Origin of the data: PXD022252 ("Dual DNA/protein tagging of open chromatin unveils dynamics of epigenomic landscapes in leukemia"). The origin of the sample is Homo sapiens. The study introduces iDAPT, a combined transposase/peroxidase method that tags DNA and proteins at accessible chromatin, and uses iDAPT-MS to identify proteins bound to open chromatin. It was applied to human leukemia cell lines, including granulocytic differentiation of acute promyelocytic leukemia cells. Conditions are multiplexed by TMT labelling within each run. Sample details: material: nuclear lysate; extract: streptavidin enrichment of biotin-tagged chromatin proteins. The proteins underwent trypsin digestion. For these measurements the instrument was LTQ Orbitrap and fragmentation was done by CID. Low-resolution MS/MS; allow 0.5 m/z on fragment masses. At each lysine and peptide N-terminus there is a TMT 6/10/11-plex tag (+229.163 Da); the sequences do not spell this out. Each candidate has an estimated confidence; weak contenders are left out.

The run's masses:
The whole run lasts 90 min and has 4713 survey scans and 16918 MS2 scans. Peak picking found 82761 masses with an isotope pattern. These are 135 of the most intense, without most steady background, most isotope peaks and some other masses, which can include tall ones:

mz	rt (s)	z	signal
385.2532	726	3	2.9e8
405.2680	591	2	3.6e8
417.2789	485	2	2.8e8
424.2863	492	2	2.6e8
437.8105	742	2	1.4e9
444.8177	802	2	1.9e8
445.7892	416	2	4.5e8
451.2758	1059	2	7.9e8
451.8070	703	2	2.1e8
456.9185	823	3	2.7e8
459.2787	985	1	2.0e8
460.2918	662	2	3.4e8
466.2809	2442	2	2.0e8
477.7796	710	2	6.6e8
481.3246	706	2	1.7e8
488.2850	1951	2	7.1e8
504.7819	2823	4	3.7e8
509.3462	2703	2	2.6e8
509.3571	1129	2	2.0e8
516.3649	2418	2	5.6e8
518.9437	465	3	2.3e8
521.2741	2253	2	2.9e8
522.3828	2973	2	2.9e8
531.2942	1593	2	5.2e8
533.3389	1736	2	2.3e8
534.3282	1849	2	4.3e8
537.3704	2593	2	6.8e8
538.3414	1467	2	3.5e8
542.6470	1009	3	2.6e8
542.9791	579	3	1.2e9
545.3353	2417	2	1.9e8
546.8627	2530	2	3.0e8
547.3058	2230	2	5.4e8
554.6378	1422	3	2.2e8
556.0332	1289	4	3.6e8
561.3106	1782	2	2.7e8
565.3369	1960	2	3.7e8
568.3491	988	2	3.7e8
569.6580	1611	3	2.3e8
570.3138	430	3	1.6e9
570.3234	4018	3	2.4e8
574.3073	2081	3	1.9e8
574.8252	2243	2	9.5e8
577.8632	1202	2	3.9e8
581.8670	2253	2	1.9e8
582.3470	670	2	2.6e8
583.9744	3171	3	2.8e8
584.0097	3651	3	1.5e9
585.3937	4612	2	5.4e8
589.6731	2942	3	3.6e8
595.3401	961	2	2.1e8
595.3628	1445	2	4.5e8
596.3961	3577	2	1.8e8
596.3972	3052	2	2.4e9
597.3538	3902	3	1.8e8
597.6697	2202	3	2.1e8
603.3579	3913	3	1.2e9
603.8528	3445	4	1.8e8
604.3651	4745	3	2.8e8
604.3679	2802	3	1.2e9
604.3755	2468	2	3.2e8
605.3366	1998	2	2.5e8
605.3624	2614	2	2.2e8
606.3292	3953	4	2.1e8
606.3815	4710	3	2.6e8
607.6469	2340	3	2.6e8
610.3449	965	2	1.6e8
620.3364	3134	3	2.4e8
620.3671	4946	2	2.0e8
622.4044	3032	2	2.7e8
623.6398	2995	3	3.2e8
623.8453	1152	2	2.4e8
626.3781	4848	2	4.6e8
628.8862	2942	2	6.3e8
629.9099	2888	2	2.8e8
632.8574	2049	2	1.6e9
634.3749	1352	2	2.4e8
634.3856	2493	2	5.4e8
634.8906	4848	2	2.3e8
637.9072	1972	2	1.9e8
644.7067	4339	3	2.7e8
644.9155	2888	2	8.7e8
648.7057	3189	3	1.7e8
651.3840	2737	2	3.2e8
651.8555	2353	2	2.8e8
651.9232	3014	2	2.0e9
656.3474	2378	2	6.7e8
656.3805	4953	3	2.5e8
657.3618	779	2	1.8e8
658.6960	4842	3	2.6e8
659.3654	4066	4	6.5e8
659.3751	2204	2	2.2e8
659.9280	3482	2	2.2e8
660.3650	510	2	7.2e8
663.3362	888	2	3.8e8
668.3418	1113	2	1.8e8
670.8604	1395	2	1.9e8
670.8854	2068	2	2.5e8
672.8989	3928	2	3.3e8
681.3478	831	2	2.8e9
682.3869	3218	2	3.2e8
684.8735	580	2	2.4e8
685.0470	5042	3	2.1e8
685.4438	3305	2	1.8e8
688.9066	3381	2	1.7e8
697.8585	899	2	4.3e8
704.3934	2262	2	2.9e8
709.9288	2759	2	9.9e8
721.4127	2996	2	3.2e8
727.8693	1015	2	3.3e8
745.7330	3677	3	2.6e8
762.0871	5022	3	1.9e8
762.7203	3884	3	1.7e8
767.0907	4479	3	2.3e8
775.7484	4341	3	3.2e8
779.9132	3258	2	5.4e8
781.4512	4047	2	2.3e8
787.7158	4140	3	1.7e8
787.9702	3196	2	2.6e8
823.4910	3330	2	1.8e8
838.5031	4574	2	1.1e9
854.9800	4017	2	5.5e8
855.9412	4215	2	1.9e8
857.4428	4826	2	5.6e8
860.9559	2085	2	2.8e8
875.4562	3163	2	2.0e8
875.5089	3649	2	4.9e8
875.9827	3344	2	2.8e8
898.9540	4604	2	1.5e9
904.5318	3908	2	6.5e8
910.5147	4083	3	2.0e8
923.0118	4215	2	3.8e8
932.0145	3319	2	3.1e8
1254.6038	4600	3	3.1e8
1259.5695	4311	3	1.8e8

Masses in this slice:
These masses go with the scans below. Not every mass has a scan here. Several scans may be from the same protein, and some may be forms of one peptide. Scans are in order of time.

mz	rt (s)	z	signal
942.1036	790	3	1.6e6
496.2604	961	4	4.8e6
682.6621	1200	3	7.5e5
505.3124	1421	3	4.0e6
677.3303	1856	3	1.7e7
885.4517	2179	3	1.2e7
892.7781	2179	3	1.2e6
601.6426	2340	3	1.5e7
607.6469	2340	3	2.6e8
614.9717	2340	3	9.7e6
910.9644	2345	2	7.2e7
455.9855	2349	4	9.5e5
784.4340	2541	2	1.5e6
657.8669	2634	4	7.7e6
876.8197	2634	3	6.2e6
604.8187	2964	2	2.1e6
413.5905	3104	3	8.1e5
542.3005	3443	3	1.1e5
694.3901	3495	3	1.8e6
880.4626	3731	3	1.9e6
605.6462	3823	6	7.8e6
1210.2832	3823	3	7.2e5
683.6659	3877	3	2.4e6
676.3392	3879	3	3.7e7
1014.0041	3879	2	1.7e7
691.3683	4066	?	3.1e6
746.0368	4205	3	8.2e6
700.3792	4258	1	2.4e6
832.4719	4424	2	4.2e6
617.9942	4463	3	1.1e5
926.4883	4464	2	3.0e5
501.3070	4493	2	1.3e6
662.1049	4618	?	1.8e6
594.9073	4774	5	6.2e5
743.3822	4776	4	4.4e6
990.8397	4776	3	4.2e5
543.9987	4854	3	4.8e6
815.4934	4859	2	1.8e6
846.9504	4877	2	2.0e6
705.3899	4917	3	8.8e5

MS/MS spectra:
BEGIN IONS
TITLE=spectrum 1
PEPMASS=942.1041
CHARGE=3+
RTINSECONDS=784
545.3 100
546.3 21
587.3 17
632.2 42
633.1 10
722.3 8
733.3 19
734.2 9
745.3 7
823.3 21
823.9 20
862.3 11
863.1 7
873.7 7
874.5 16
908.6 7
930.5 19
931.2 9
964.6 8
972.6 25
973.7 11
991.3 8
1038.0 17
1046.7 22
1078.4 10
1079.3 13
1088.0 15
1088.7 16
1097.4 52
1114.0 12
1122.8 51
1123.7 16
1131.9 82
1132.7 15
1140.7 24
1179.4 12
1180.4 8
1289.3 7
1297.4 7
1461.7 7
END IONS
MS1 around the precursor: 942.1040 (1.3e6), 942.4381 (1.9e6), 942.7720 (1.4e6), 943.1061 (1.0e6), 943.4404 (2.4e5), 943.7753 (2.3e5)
Peak annotations: 545.3 y5, 632.2 y6, 862.3 y8, 991.3 y9, 1078.4 y10, 1179.4 y11, 587.3 b4, 745.3 b6, 972.6 b8, 823.3 b15++, 873.7 b16++, 1046.7 b19++, 1097.4 b20++, 1140.7 b21++, 1297.4 b24++, 908.6 b17-H2O++, 1088.0 b20-H2O++, 1131.9 b21-H2O++, 733.3 y7 or y14++, 546.3 y5 13C, 633.1 y6 13C, 863.1 y8 13C, 973.7 b8 13C, 1180.4 y11 13C
Assignment: GNSVSANLGDNTTNATSEETSPSEGR
Probability: 90%

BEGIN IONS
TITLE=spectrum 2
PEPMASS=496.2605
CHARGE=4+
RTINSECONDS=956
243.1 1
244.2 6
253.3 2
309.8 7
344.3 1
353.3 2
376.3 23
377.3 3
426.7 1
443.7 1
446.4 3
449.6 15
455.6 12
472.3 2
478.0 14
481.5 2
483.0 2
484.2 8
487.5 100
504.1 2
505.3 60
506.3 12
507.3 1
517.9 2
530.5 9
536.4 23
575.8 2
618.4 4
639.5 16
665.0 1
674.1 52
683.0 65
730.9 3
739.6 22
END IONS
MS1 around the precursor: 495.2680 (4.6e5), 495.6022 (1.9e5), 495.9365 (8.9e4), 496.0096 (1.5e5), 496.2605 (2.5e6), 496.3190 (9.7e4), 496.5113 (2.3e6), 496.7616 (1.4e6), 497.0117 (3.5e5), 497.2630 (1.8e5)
Peak annotations: 376.3 y1, 505.3 y2, 253.3 y2++, 618.4 y3, 309.8 y3++, 353.3 y4++, 639.5 b8++, 683.0 b9++, 739.6 b10++, 530.5 y7-H2O++, 472.3 a2, 377.3 y1 13C, 506.3 y2 13C
Assignment: NREEFEDQSLEK
Probability: 98%

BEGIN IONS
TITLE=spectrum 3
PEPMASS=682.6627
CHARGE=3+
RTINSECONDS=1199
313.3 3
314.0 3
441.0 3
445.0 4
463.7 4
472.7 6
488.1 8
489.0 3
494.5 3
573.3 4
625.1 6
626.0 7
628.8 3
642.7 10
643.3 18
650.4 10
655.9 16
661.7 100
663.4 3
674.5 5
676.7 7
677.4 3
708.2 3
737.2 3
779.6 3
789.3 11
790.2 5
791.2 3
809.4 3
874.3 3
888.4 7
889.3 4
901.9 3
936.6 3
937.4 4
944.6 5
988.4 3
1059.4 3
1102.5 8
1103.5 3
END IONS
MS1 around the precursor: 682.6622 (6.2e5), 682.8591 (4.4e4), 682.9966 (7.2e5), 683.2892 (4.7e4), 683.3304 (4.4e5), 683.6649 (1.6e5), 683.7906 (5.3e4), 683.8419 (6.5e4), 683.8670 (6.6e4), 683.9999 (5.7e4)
Peak annotations: 488.1 y5, 625.1 y6, 313.3 y6++, 472.7 y9++, 1059.4 y10, 573.3 b3, 789.3 b5, 888.4 b6, 1102.5 b8, 936.6 b16++, 643.3 b4-NH3, 489.0 y5 13C, 790.2 b5 13C, 889.3 b6 13C, 1103.5 b8 13C
Assignment: IDDSEVVDATM[Oxidation]HGNAAR
Probability: 99%

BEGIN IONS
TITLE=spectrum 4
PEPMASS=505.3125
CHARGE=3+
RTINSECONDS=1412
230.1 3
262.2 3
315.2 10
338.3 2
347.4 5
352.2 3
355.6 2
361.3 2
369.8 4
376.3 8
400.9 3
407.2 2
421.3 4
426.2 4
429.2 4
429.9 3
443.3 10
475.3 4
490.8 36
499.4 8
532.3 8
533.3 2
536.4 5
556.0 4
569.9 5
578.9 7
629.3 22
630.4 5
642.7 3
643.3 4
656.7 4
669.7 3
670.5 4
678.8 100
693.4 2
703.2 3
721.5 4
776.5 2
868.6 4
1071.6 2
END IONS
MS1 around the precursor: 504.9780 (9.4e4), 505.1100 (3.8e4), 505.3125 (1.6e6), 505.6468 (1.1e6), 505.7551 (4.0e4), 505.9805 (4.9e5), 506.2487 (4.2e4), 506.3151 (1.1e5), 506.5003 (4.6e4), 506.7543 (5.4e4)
Peak annotations: 376.3 y1, 475.3 y2, 532.3 y3, 629.3 y4, 315.2 y4++, 776.5 y5, 1071.6 y8, 536.4 y8++, 369.8 b5++, 569.9 b9++, 426.2 b2-NH3, 443.3 b2 or b6++, 533.3 y3 13C, 630.4 y4 13C
Assignment: GRPPTFPGVK
Probability: 99%

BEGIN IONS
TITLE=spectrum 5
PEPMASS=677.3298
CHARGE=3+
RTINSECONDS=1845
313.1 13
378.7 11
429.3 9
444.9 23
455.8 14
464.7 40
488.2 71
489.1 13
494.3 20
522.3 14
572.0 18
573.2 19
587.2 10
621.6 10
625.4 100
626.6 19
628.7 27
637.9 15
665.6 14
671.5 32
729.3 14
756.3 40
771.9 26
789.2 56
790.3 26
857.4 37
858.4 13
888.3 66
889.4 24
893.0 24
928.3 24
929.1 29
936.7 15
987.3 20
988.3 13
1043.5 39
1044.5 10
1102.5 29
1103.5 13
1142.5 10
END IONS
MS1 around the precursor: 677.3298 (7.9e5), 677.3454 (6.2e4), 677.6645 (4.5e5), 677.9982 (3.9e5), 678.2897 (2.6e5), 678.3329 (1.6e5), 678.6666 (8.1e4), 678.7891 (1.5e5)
Compared with scan 3, this peptide measures about 16.00 Da lighter. Recurring here: that scan's b3, b5, b6, b8, y5, y6 and y6++. Shifted by that mass, divided by the ion's charge: that scan's y9++ to 464.7, y10 to 1043.5.
Peak annotations: 488.2 y5, 625.4 y6, 313.1 y6++, 756.3 y7, 378.7 y7++, 429.3 y8++, 464.7 y9++, 1043.5 y10, 522.3 y10++, 1142.5 y11, 572.0 y11++, 621.6 y12++, 729.3 y14++, 573.2 b3, 789.2 b5, 888.3 b6, 987.3 b7, 1102.5 b8, 587.2 b9++, 637.9 b10++, 771.9 b12++, 893.0 b15++, 455.8 y9-H2O++, 628.7 b10-H2O++, 857.4 y8 or b14++, 928.3 y9 or b16++, 671.5 parent-H2O+++, 489.1 y5 13C, 790.3 b5 13C, 889.4 b6 13C, 988.3 b7 13C, 1044.5 y10 13C, 1103.5 b8 13C
Assignment: IDDSEVVDATMHGNAAR
Probability: 99%

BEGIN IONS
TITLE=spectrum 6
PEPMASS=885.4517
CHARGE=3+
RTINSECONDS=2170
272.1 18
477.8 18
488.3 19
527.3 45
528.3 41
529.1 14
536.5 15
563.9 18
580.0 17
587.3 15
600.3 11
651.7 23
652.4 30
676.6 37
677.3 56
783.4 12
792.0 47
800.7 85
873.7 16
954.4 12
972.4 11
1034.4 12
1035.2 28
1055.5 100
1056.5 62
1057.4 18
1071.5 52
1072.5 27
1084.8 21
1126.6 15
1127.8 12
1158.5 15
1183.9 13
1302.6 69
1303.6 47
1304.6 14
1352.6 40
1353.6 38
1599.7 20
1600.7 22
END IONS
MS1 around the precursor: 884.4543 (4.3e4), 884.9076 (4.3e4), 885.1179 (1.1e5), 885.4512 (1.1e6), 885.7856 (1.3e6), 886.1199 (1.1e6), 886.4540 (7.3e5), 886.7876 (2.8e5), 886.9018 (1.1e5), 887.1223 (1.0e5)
Peak annotations: 272.1 y2, 488.3 y4, 587.3 y5, 1055.5 y10, 1126.6 y11, 563.9 y11++, 1352.6 y13, 677.3 y13++, 600.3 b3, 972.4 b7, 1071.5 b8, 536.5 b8++, 1158.5 b9, 580.0 b9++, 1302.6 b11, 1599.7 b14, 800.7 b14++, 1034.4 b19++, 954.4 b7-H2O, 1056.5 y10 13C, 1072.5 b8 13C, 1303.6 b11 13C, 1353.6 y13 13C, 1600.7 b14 13C
Assignment: ELQAEATVSGSPEAPGTNVVSEPR
Probability: 90%

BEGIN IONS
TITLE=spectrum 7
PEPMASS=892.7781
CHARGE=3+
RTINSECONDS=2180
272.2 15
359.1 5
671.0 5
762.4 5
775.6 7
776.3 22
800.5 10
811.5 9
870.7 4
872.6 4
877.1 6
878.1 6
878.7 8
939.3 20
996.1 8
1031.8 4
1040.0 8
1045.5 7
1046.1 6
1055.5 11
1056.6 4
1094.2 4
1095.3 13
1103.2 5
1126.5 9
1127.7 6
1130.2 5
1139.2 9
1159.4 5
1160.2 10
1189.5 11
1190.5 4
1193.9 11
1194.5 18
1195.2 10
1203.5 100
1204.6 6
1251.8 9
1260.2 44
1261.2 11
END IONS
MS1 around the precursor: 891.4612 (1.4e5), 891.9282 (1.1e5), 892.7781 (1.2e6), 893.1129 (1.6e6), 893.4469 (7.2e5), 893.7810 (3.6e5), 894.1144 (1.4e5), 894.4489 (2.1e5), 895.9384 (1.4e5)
Peak annotations: 272.2 y2, 1055.5 y10, 1126.5 y11, 1103.2 y22++, 1159.4 y23++, 359.1 b1, 776.3 b13++, 811.5 b14++, 996.1 b18++, 1045.5 b19++, 1095.3 b20++, 1203.5 b22++, 1251.8 b23++, 1094.2 y22-H2O++, 800.5 b5 or y7, 939.3 y19++ or b17++, 1056.6 y10 13C
Assignment: ELQAEATVSGSPEAPGTNVVSEPR plus a sodium ion in place of a proton (+21.982 Da), site not determined
Probability: 40%
Close rivals: something else [60%]

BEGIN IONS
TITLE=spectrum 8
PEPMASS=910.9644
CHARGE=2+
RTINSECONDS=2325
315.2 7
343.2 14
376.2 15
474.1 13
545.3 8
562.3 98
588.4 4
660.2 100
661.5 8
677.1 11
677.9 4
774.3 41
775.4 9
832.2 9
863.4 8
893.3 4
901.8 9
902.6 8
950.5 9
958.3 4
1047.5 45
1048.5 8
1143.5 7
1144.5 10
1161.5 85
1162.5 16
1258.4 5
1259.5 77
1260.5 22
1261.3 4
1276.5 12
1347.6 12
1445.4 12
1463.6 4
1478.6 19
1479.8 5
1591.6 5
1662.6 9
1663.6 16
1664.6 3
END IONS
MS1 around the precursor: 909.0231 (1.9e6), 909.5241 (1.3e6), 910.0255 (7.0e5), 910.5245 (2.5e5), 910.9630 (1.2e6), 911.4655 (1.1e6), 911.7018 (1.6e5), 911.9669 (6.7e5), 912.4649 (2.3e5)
Peak annotations: 376.2 y1, 562.3 y3, 677.1 y4, 863.4 y5, 950.5 y6, 1047.5 y7, 1161.5 y8, 1276.5 y9, 1347.6 y10, 1478.6 y11, 343.2 b1, 474.1 b2, 660.2 b4, 774.3 b5, 958.3 b7, 1144.5 b8, 1259.5 b9, 1445.4 b11, 1143.5 y8-H2O, 1258.4 y9-H2O, 315.2 a1, 901.8 parent-H2O++, 775.4 b5 13C, 1048.5 y7 13C, 1162.5 y8 13C, 1260.5 b9 13C
Assignment: IMADNPSWDGEK
Probability: 99%

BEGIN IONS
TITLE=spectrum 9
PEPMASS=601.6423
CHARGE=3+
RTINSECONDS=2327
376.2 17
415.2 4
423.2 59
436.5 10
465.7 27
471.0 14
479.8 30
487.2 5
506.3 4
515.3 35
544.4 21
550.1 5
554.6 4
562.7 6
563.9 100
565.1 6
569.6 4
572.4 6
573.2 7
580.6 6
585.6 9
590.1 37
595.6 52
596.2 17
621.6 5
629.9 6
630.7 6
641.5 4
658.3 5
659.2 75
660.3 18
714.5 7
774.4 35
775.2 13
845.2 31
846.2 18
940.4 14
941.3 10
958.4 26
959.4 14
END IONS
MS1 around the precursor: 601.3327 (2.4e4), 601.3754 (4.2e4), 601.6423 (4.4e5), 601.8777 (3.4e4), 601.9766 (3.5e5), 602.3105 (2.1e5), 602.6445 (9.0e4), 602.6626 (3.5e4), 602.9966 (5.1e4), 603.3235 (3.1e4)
Against scan 8, this peptide measures about 18.01 Da lighter. Recurring here: scan 8's b5, b7 and y1. Moved by the same mass: scan 8's y3 to 544.4, y4 to 659.2, y5 to 845.2.
Peak annotations: 376.2 y1, 487.2 y2, 544.4 y3, 659.2 y4, 845.2 y5, 423.2 y5++, 515.3 y7++, 572.4 y8++, 629.9 y9++, 774.4 b5, 436.5 b6++, 958.4 b7, 479.8 b7++, 714.5 b11++, 506.3 y7-H2O++, 940.4 b7-H2O, 471.0 b7-H2O++, 595.6 parent-H2O+++, 775.2 b5 13C, 846.2 y5 13C, 941.3 b7-H2O 13C, 959.4 b7 13C
Assignment: IMADNPSWDGE[Dehydrated]K
Probability: 65%
Close rivals: IMADNPSWD[Dehydrated]GEK [20%]

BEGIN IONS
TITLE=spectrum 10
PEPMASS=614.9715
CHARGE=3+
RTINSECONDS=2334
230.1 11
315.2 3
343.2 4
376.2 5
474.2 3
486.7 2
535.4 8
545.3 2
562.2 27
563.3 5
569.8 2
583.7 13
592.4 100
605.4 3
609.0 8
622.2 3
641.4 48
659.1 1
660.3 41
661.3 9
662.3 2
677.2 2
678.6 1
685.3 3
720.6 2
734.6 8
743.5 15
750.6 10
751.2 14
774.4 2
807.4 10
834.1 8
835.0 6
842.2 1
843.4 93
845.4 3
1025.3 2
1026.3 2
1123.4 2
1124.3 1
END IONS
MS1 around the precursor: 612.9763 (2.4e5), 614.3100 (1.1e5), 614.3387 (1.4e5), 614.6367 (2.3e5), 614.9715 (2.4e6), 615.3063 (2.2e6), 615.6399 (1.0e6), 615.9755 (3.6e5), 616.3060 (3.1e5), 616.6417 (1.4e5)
Compared with scan 8, this peptide measures about 21.98 Da heavier. Shared peaks include scan 8's b1, b2, b4, b5, y1 and y3.
Peak annotations: 376.2 y1, 562.2 y3, 535.4 y7++, 592.4 y8++, 685.3 y10++, 751.2 y11++, 343.2 b1, 474.2 b2, 545.3 b3, 660.3 b4, 774.4 b5, 641.4 b9++, 315.2 a1, 583.7 y8-NH3++ or y8-H2O++, 609.0 parent-H2O+++, 563.3 y3 13C, 661.3 b4 13C
Assignment: IMADNPSWDGEK and a sodium ion in place of a proton (+21.982 Da), position not fixed by the fragments
Probability: 90%

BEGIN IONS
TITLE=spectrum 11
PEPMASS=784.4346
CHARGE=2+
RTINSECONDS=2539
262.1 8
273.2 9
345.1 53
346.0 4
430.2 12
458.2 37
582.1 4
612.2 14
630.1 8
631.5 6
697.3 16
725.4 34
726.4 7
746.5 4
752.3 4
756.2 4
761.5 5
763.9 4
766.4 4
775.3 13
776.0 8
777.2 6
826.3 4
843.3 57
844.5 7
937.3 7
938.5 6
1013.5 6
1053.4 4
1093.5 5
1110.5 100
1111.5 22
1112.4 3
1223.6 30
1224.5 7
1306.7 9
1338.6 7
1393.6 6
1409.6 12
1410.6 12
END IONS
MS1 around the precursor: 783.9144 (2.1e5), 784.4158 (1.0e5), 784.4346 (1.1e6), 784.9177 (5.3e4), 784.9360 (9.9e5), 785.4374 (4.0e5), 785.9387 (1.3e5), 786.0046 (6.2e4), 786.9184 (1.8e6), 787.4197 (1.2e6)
Peak annotations: 262.1 y2, 843.3 y7, 1013.5 y9, 1110.5 y10, 1223.6 y11, 345.1 b1, 458.2 b2, 612.2 b4, 725.4 b5, 1306.7 b10, 1393.6 b11, 826.3 y7-NH3, 1093.5 y10-NH3, 430.2 a2, 697.3 a5, 775.3 parent-H2O++, 726.4 b5 13C, 1111.5 y10 13C, 1224.5 y11 13C
Assignment: DLPGIPLQNESR
Probability: 99%

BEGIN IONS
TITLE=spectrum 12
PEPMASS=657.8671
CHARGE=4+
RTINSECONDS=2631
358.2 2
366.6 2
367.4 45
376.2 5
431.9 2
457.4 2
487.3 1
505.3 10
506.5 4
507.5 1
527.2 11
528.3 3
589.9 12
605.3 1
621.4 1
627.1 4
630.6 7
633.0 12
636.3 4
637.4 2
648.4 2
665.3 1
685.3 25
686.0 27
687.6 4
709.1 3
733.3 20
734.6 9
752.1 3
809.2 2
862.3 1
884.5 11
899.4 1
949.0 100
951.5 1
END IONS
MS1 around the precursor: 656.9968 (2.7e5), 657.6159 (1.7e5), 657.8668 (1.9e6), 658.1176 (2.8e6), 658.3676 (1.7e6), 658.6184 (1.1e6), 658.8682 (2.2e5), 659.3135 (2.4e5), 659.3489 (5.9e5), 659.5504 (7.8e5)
Peak annotations: 376.2 y1, 505.3 y2, 636.3 y3, 733.3 y4, 367.4 y4++, 899.4 b6, 685.3 b8++, 949.0 b13++, 637.4 y3 13C
Assignment: LETNPDIKPSNVEPMEK
Probability: 99%

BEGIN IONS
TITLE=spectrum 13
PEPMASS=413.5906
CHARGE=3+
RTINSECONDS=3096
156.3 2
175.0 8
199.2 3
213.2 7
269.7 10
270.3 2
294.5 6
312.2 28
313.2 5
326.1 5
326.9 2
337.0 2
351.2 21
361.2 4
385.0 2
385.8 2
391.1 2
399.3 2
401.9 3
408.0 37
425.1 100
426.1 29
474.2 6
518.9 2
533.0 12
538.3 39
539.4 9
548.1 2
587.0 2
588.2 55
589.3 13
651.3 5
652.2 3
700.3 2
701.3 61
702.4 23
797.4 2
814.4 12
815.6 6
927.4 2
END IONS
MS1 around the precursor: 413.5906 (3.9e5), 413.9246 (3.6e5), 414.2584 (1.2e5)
Peak annotations: 175.0 y1, 312.2 y2, 425.1 y3, 213.2 y3++, 538.3 y4, 269.7 y4++, 651.3 y5, 326.1 y5++, 361.2 b1, 474.2 b2, 588.2 b3, 701.3 b4, 351.2 b4++, 814.4 b5, 927.4 b6, 533.0 b7++, 797.4 b5-NH3, 426.1 y3 13C, 539.4 y4 13C, 589.3 b3 13C, 652.2 y5 13C, 702.4 b4 13C, 815.6 b5 13C
Assignment: MLNLLIHR
Probability: 99%

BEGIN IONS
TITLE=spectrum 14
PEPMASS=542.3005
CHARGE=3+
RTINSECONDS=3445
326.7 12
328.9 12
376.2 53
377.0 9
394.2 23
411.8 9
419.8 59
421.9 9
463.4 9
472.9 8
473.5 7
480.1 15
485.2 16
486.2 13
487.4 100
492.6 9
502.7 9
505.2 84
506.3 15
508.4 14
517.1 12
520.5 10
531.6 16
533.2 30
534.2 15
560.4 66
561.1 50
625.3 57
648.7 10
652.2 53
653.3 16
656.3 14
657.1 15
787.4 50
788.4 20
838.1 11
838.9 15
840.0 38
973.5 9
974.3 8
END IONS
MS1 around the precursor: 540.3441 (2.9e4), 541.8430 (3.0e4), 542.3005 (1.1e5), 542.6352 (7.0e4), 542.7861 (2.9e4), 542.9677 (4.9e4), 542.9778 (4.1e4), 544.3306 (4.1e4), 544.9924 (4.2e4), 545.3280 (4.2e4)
Peak annotations: 376.2 y1, 505.2 y2, 652.2 y3, 326.7 y3++, 419.8 y4++, 485.2 y5++, 656.3 b5, 328.9 b5++, 787.4 b6, 394.2 b6++, 973.5 b7, 487.4 b7++, 561.1 b8++, 625.3 b9++, 506.3 y2 13C, 653.3 y3 13C, 788.4 b6 13C
Assignment: GAAQVMWFEK
Probability: 99%

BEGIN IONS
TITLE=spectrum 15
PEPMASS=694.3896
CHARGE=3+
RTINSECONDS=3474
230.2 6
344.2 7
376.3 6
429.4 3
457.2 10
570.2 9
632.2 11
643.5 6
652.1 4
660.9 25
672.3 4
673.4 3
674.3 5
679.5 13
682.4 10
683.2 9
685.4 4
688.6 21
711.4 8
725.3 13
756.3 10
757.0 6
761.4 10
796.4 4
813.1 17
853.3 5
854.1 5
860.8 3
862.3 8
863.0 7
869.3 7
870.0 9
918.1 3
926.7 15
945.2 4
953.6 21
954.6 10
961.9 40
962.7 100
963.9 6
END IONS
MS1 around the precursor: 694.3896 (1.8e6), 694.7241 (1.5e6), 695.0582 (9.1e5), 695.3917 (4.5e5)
Peak annotations: 376.3 y1, 632.2 y3, 761.4 y4, 643.5 y9++, 756.3 y11++, 813.1 y12++, 869.3 y13++, 344.2 b1, 457.2 b2, 570.2 b3, 796.4 b5, 660.9 b10++, 725.3 b11++, 853.3 b13++, 688.6 parent-H2O+++
Assignment: NLLLLANSTEEQQK + a sodium ion in place of a proton (+21.982 Da) (site open)
Probability: 90%

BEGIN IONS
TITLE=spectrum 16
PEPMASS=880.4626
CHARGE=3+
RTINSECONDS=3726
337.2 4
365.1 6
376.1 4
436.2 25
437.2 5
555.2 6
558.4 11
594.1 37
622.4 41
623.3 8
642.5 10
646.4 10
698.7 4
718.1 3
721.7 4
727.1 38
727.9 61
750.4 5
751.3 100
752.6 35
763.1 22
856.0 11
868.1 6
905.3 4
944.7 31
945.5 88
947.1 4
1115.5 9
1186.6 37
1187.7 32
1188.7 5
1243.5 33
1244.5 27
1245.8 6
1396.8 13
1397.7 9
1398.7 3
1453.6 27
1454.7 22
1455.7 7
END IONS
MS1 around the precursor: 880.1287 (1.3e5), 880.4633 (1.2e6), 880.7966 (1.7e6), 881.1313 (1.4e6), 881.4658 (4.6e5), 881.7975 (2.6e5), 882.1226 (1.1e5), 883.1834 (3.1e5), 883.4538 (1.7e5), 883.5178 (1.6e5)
Peak annotations: 376.1 y1, 1243.5 y8, 622.4 y8++, 1453.6 y10, 727.1 y10++, 763.1 y11++, 868.1 y13++, 945.5 y15++, 555.2 b4, 751.3 b6, 905.3 b8, 1115.5 b10, 558.4 b10++, 1186.6 b11, 594.1 b11++, 642.5 b12++, 1396.8 b13, 1187.7 b11 13C, 1244.5 y8 13C, 1397.7 b13 13C, 1454.7 y10 13C
Assignment: GPGNPVPGPLAPLPDYM[Oxidation]SEEK
Probability: 90%

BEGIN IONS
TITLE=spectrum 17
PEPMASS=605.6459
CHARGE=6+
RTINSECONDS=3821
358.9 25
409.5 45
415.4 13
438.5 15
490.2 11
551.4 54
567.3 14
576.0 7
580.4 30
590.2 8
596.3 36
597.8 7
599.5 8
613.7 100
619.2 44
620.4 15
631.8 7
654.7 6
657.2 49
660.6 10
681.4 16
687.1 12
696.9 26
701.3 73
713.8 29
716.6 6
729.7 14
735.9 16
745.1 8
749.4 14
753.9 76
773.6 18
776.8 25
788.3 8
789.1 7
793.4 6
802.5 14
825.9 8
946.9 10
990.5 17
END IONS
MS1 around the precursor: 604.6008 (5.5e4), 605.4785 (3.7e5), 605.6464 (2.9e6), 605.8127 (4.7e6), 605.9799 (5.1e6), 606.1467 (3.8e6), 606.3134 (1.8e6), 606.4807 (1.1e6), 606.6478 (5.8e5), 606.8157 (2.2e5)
Peak annotations: 613.7 y9++, 657.2 y10++, 825.9 y13++, 490.2 b2, 619.2 b3, 716.6 b4, 415.4 b5++, 946.9 b14++, 567.3 y3-NH3, 620.4 b3 13C
Assignment: EMEPLGWIHTQPNESPQLSPQDVTTHAK
Probability: 90%

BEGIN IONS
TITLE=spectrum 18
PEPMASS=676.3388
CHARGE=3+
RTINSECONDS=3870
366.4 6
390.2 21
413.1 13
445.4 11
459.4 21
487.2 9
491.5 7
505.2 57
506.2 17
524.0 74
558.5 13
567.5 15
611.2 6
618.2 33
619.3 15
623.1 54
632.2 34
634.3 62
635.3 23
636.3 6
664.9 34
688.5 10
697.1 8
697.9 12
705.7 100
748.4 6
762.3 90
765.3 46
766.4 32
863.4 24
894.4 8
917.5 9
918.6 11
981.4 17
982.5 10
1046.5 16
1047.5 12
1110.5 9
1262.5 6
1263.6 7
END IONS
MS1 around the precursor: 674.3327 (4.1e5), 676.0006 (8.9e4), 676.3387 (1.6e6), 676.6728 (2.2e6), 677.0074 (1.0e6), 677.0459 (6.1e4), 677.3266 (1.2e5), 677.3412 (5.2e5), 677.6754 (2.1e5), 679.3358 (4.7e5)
Peak annotations: 390.2 y3, 505.2 y4, 618.2 y5, 765.3 y6, 894.4 y7, 981.4 y8, 491.5 y8++, 1110.5 y9, 697.1 y11++, 634.3 b3, 366.4 b4++, 917.5 b5, 459.4 b5++, 1046.5 b6, 567.5 b7++, 1262.5 b8, 632.2 b8++, 705.7 b9++, 762.3 b10++, 487.2 y4-H2O, 748.4 y6-NH3, 558.5 b7-H2O++, 623.1 b8-H2O++, 619.3 y5 13C, 635.3 b3 13C, 982.5 y8 13C, 1047.5 b6 13C
Assignment: YIQPWESEFIDSQR
Probability: 99%

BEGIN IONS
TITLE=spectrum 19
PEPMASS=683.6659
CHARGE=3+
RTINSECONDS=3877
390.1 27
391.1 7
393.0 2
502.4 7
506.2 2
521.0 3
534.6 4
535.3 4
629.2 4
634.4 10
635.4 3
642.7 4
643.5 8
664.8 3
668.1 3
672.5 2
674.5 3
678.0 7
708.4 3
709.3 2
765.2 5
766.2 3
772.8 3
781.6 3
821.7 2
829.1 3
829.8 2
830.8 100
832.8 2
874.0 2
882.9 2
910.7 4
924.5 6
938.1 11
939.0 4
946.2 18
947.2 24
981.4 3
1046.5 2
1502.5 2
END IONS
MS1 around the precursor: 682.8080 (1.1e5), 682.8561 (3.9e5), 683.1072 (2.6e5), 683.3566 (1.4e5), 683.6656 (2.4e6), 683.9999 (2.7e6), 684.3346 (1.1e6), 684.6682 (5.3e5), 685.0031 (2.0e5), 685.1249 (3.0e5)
Peak annotations: 390.1 y3, 765.2 y6, 502.4 y8++, 708.4 y11++, 829.1 y13++, 393.0 b1, 506.2 b2, 634.4 b3, 1046.5 b6, 642.7 b8++, 830.8 b11++, 874.0 b12++, 938.1 b13++, 391.1 y3 13C, 635.4 b3 13C, 766.2 y6 13C
Assignment: YIQPWESEFIDSQR plus a sodium ion in place of a proton (+21.982 Da), site not determined
Probability: 40%
Close rivals: something else [60%]

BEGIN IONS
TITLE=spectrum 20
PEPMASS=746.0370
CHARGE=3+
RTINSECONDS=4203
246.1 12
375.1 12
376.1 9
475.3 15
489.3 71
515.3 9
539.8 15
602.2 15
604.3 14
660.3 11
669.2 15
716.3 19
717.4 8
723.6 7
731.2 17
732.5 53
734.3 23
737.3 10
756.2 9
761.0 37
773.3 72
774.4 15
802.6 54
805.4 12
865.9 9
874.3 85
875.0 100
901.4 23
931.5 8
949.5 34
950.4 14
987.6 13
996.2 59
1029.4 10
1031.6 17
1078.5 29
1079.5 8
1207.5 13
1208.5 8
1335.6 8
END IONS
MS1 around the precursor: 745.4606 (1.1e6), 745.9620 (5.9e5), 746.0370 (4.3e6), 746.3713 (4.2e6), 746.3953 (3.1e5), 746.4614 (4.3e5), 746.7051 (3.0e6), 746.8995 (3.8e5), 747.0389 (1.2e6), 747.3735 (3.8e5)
Peak annotations: 246.1 y2, 375.1 y3, 489.3 y4, 602.2 y5, 716.3 y6, 773.3 y7, 901.4 y8, 1029.4 y9, 515.3 y9++, 660.3 b3, 731.2 b4, 802.6 b5, 949.5 b6, 475.3 b6++, 1078.5 b7, 539.8 b7++, 1207.5 b8, 604.3 b8++, 1335.6 b9, 732.5 b10++, 761.0 b11++, 874.3 b13++, 996.2 b15++, 1031.6 b16++, 756.2 y7-NH3, 865.9 b13-H2O++ or b13-NH3++, 931.5 b6-H2O or b14++, 717.4 y6 13C, 950.4 b6 13C, 1079.5 b7 13C, 1208.5 b8 13C
Assignment: MLWAAFEEQQGNINEAR
Probability: 99%

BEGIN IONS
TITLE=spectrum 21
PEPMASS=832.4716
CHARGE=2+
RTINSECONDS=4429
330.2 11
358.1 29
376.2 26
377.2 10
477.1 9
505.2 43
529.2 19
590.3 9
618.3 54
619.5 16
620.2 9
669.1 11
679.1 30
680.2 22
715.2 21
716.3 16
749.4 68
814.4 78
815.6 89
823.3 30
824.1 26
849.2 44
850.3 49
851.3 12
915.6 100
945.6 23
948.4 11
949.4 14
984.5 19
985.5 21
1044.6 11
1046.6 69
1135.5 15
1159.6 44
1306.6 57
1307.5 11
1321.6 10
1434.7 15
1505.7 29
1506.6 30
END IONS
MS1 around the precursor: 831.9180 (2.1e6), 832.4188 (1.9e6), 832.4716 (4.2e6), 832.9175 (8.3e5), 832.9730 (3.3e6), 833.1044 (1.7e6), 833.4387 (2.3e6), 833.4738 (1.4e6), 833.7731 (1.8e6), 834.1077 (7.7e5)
Peak annotations: 915.6 y9, 1046.6 y10, 1159.6 y11, 1306.6 y12, 358.1 b1, 505.2 b2, 618.3 b3, 749.4 b4, 945.6 b6, 1044.6 b7, 330.2 a1, 477.1 a2, 590.3 a3, 823.3 parent-H2O++, 619.5 b3 13C, 1307.5 y12 13C
Assignment: QFIMPVVSAISSR
Probability: 99%

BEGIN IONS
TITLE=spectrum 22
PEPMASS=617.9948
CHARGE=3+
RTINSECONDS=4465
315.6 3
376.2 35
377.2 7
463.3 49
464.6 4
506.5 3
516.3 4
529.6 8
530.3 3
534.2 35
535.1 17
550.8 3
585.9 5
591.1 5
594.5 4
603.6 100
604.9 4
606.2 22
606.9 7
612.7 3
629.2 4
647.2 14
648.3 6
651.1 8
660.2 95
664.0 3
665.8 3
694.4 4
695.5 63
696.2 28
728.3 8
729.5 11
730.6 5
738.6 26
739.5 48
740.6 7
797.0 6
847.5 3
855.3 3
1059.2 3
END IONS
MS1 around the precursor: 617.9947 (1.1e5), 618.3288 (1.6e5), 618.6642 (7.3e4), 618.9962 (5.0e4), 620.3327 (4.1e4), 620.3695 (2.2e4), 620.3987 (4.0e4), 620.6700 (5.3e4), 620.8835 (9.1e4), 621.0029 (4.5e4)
Peak annotations: 376.2 y1, 463.3 y2, 534.2 y3, 647.2 y4, 529.6 b7++, 603.6 b8++, 660.2 b9++, 695.5 b10++, 738.6 b11++, 516.3 y3-H2O, 629.2 y4-H2O, 729.5 b11-H2O++, 377.2 y1 13C, 648.3 y4 13C
Assignment: SAFDM[Oxidation]FNFLASK
Probability: 99%

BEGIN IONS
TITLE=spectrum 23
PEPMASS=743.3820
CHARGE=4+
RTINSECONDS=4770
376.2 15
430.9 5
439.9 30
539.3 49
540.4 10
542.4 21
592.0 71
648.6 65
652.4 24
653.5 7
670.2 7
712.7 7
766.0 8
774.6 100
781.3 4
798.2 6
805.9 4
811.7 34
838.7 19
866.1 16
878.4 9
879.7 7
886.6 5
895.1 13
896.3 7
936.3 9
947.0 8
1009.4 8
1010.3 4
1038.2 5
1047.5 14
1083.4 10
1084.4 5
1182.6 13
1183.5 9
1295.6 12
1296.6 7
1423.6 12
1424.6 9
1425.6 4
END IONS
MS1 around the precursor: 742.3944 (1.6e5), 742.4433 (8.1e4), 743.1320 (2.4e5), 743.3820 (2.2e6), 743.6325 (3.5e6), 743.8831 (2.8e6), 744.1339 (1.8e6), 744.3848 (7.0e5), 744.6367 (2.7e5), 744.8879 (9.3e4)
Peak annotations: 376.2 y1, 539.3 y2, 652.4 y3, 781.3 y4, 878.4 y5, 439.9 y5++, 774.6 y11++, 838.7 y12++, 895.1 y13++, 936.3 b6, 1083.4 b7, 542.4 b7++, 1182.6 b8, 592.0 b8++, 1295.6 b9, 648.6 b9++, 1423.6 b10, 1047.5 b16++, 540.4 y2 13C, 653.5 y3 13C, 1084.4 b7 13C, 1183.5 b8 13C, 1296.6 b9 13C, 1424.6 b10 13C
Assignment: DLDFSEFVIQPQNESNPELYK
Probability: 99%

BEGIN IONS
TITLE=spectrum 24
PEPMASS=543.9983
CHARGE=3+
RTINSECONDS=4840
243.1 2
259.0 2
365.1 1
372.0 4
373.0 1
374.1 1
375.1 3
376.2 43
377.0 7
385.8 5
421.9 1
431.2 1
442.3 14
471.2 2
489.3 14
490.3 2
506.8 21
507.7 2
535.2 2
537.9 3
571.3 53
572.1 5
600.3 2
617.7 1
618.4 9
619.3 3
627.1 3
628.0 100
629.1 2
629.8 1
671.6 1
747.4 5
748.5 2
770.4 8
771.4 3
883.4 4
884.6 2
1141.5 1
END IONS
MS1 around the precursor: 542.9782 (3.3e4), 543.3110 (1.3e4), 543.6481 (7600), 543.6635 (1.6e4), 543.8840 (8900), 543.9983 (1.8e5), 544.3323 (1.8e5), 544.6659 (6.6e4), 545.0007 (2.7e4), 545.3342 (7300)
Peak annotations: 376.2 y1, 489.3 y2, 618.4 y3, 747.4 y4, 770.4 b6, 385.8 b6++, 883.4 b7, 442.3 b7++, 1141.5 b9, 571.3 b9++, 628.0 b10++, 506.8 b8++ or y7-H2O++, 537.9 parent-H2O+++, 377.0 y1 13C, 490.3 y2 13C, 619.3 y3 13C, 748.5 y4 13C, 771.4 b6 13C, 884.6 b7 13C
Assignment: N[Deamidated]AAIAVLEELK
Probability: 90%

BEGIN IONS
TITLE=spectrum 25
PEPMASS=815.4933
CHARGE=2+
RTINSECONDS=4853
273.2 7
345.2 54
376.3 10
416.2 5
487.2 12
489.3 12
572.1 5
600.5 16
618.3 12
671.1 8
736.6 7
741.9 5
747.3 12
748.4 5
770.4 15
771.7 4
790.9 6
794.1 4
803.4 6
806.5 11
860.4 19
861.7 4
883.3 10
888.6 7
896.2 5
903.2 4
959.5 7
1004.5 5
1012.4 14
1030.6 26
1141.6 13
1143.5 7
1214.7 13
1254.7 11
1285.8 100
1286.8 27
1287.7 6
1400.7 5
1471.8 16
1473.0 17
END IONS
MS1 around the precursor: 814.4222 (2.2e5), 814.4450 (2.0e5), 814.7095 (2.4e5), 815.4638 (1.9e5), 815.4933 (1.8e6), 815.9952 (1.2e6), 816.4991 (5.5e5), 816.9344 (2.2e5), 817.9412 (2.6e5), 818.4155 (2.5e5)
The same neutral mass as scan 24, at another charge and at about the same time. Shared peaks include that scan's b6, b9, y1, y2, y3 and y4.
Peak annotations: 376.3 y1, 489.3 y2, 618.3 y3, 747.3 y4, 860.4 y5, 959.5 y6, 1030.6 y7, 1143.5 y8, 1214.7 y9, 1285.8 y10, 345.2 b1, 416.2 b2, 487.2 b3, 770.4 b6, 1012.4 b8, 1141.6 b9, 1254.7 b10, 806.5 parent-H2O++, 748.4 y4 13C, 1286.8 y10 13C
Assignment: N[Deamidated]AAIAVLEELK
Probability: 98%

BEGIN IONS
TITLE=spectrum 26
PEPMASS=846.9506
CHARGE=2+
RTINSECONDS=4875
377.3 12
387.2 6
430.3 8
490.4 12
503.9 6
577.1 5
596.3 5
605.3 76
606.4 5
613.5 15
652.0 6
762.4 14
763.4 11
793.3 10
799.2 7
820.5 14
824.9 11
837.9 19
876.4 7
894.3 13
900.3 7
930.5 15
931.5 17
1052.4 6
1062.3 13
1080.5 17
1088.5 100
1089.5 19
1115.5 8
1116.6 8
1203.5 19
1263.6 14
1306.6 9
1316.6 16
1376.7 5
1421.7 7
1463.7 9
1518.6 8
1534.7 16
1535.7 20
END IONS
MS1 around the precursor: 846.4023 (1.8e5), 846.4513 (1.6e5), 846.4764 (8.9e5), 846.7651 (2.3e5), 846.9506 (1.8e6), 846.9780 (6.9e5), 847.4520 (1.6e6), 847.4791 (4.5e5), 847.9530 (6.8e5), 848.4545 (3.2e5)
Peak annotations: 387.2 y3, 613.5 y5, 900.3 y7, 1088.5 y9, 1203.5 y10, 1316.6 y11, 377.3 b1, 490.4 b2, 605.3 b3, 793.3 b5, 894.3 b6, 1080.5 b7, 1306.6 b9, 1518.6 b11, 596.3 y5-NH3, 876.4 b6-H2O, 1052.4 a7, 837.9 parent-H2O++, 606.4 b3 13C, 1089.5 y9 13C
Assignment: FIDGMTWPEVLR
Probability: 99%

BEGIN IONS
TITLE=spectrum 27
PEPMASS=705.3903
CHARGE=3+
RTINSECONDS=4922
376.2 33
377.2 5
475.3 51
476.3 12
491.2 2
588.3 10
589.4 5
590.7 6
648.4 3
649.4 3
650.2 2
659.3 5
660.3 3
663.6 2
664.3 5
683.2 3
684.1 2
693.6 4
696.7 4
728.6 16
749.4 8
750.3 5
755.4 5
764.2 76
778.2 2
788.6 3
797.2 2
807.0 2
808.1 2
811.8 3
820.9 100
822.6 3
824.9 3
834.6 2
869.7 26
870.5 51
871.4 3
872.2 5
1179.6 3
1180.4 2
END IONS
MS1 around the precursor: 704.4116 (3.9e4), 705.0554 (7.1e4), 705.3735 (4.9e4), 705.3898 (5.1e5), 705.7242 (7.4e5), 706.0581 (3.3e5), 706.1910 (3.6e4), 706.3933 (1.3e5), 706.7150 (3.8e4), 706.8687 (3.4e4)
Peak annotations: 376.2 y1, 475.3 y2, 588.3 y3, 659.3 y4, 788.6 y5, 648.4 b4, 749.4 b5, 1179.6 b9, 728.6 b11++, 764.2 b12++, 820.9 b13++, 869.7 b14++, 377.2 y1 13C, 476.3 y2 13C, 589.4 y3 13C, 1180.4 b9 13C
Assignment: TGLFTPDM[Oxidation]AFEAIVK
Probability: 99%

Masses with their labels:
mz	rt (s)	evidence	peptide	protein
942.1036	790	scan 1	GNSVSANLGDNTTNATSEETSPSEGR	BPTF
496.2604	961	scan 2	NREEFEDQSLEK	BPTF
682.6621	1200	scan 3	IDDSEVVDATM[Oxidation]HGNAAR	KMT2A
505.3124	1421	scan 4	GRPPTFPGVK	KMT2A
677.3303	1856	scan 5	IDDSEVVDATMHGNAAR	KMT2A
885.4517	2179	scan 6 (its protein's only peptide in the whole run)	ELQAEATVSGSPEAPGTNVVSEPR	UBXN6 (rests on one peptide)
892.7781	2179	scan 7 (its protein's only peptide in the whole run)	ELQAEATVSGSPEAPGTNVVSEPR, carrying a sodium ion in place of a proton (+21.982 Da) at an undetermined site (only a guess)	UBXN6, if the peptide is right (rests on one peptide)
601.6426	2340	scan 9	IMADNPSWDGE[Dehydrated]K (site uncertain)	PRPF8
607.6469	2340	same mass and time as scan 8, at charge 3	IMADNPSWDGEK	PRPF8
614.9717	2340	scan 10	IMADNPSWDGEK with a sodium ion in place of a proton (+21.982 Da) (unlocalised)	PRPF8
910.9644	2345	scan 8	IMADNPSWDGEK	PRPF8
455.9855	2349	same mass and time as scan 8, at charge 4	IMADNPSWDGEK	PRPF8
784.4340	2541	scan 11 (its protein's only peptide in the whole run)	DLPGIPLQNESR	GEN1 (rests on one peptide)
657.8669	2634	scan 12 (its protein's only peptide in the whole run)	LETNPDIKPSNVEPMEK	GNL3 (rests on one peptide)
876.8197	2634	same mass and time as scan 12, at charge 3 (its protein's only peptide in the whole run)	LETNPDIKPSNVEPMEK	GNL3 (rests on one peptide)
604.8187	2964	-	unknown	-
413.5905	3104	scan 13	MLNLLIHR	PRPF8
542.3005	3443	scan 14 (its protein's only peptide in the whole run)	GAAQVMWFEK	PCNX3 (rests on one peptide)
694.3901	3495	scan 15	NLLLLANSTEEQQK plus a sodium ion in place of a proton (+21.982 Da), site not determined	ROCK2
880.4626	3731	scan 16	GPGNPVPGPLAPLPDYM[Oxidation]SEEK	PRPF8
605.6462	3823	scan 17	EMEPLGWIHTQPNESPQLSPQDVTTHAK	PRPF8
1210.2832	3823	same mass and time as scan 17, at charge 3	EMEPLGWIHTQPNESPQLSPQDVTTHAK	PRPF8
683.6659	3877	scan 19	YIQPWESEFIDSQR, carrying a sodium ion in place of a proton (+21.982 Da) at an undetermined site (only a guess)	PRPF8, if the peptide is right
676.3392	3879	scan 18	YIQPWESEFIDSQR	PRPF8
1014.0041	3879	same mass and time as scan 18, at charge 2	YIQPWESEFIDSQR	PRPF8
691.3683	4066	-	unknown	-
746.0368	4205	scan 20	MLWAAFEEQQGNINEAR	PRPF39
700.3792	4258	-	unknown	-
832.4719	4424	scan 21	QFIMPVVSAISSR	KMT2A
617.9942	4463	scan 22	SAFDM[Oxidation]FNFLASK	KMT2A
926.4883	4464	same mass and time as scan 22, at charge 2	SAFDM[Oxidation]FNFLASK	KMT2A
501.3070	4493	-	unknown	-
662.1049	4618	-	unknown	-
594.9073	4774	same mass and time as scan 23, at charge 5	DLDFSEFVIQPQNESNPELYK	USP11
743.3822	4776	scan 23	DLDFSEFVIQPQNESNPELYK	USP11
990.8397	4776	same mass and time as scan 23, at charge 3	DLDFSEFVIQPQNESNPELYK	USP11
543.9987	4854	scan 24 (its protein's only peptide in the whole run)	N[Deamidated]AAIAVLEELK	STAU1 (rests on one peptide)
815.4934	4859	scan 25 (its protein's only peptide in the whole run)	N[Deamidated]AAIAVLEELK	STAU1 (rests on one peptide)
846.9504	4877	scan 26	FIDGMTWPEVLR	BPTF
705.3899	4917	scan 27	TGLFTPDM[Oxidation]AFEAIVK	a variant or close relative of DNM2

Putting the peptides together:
- Scans 1, 2 and 26: 3 peptides of Nucleosome-remodeling factor subunit BPTF (BPTF, Q12830). These scans cover residues 320-331, 593-604 and 630-655 of its 3046 residues.
- Scans 3, 4, 5, 21 and 22: 4 peptides of Histone-lysine N-methyltransferase 2A (KMT2A, Q03164). These scans cover residues 223-232, 408-420, 3773-3784 and 3887-3903 of its 3969 residues.
- Scans 8, 9, 10, 13, 16, 17 and 18: 5 peptides of Pre-mRNA-processing-splicing factor 8 (PRPF8, Q6P2Q9). These scans cover residues 9-29, 503-510, 1371-1384 and 2171-2210 of its 2335 residues. Scan 19 may belong here too.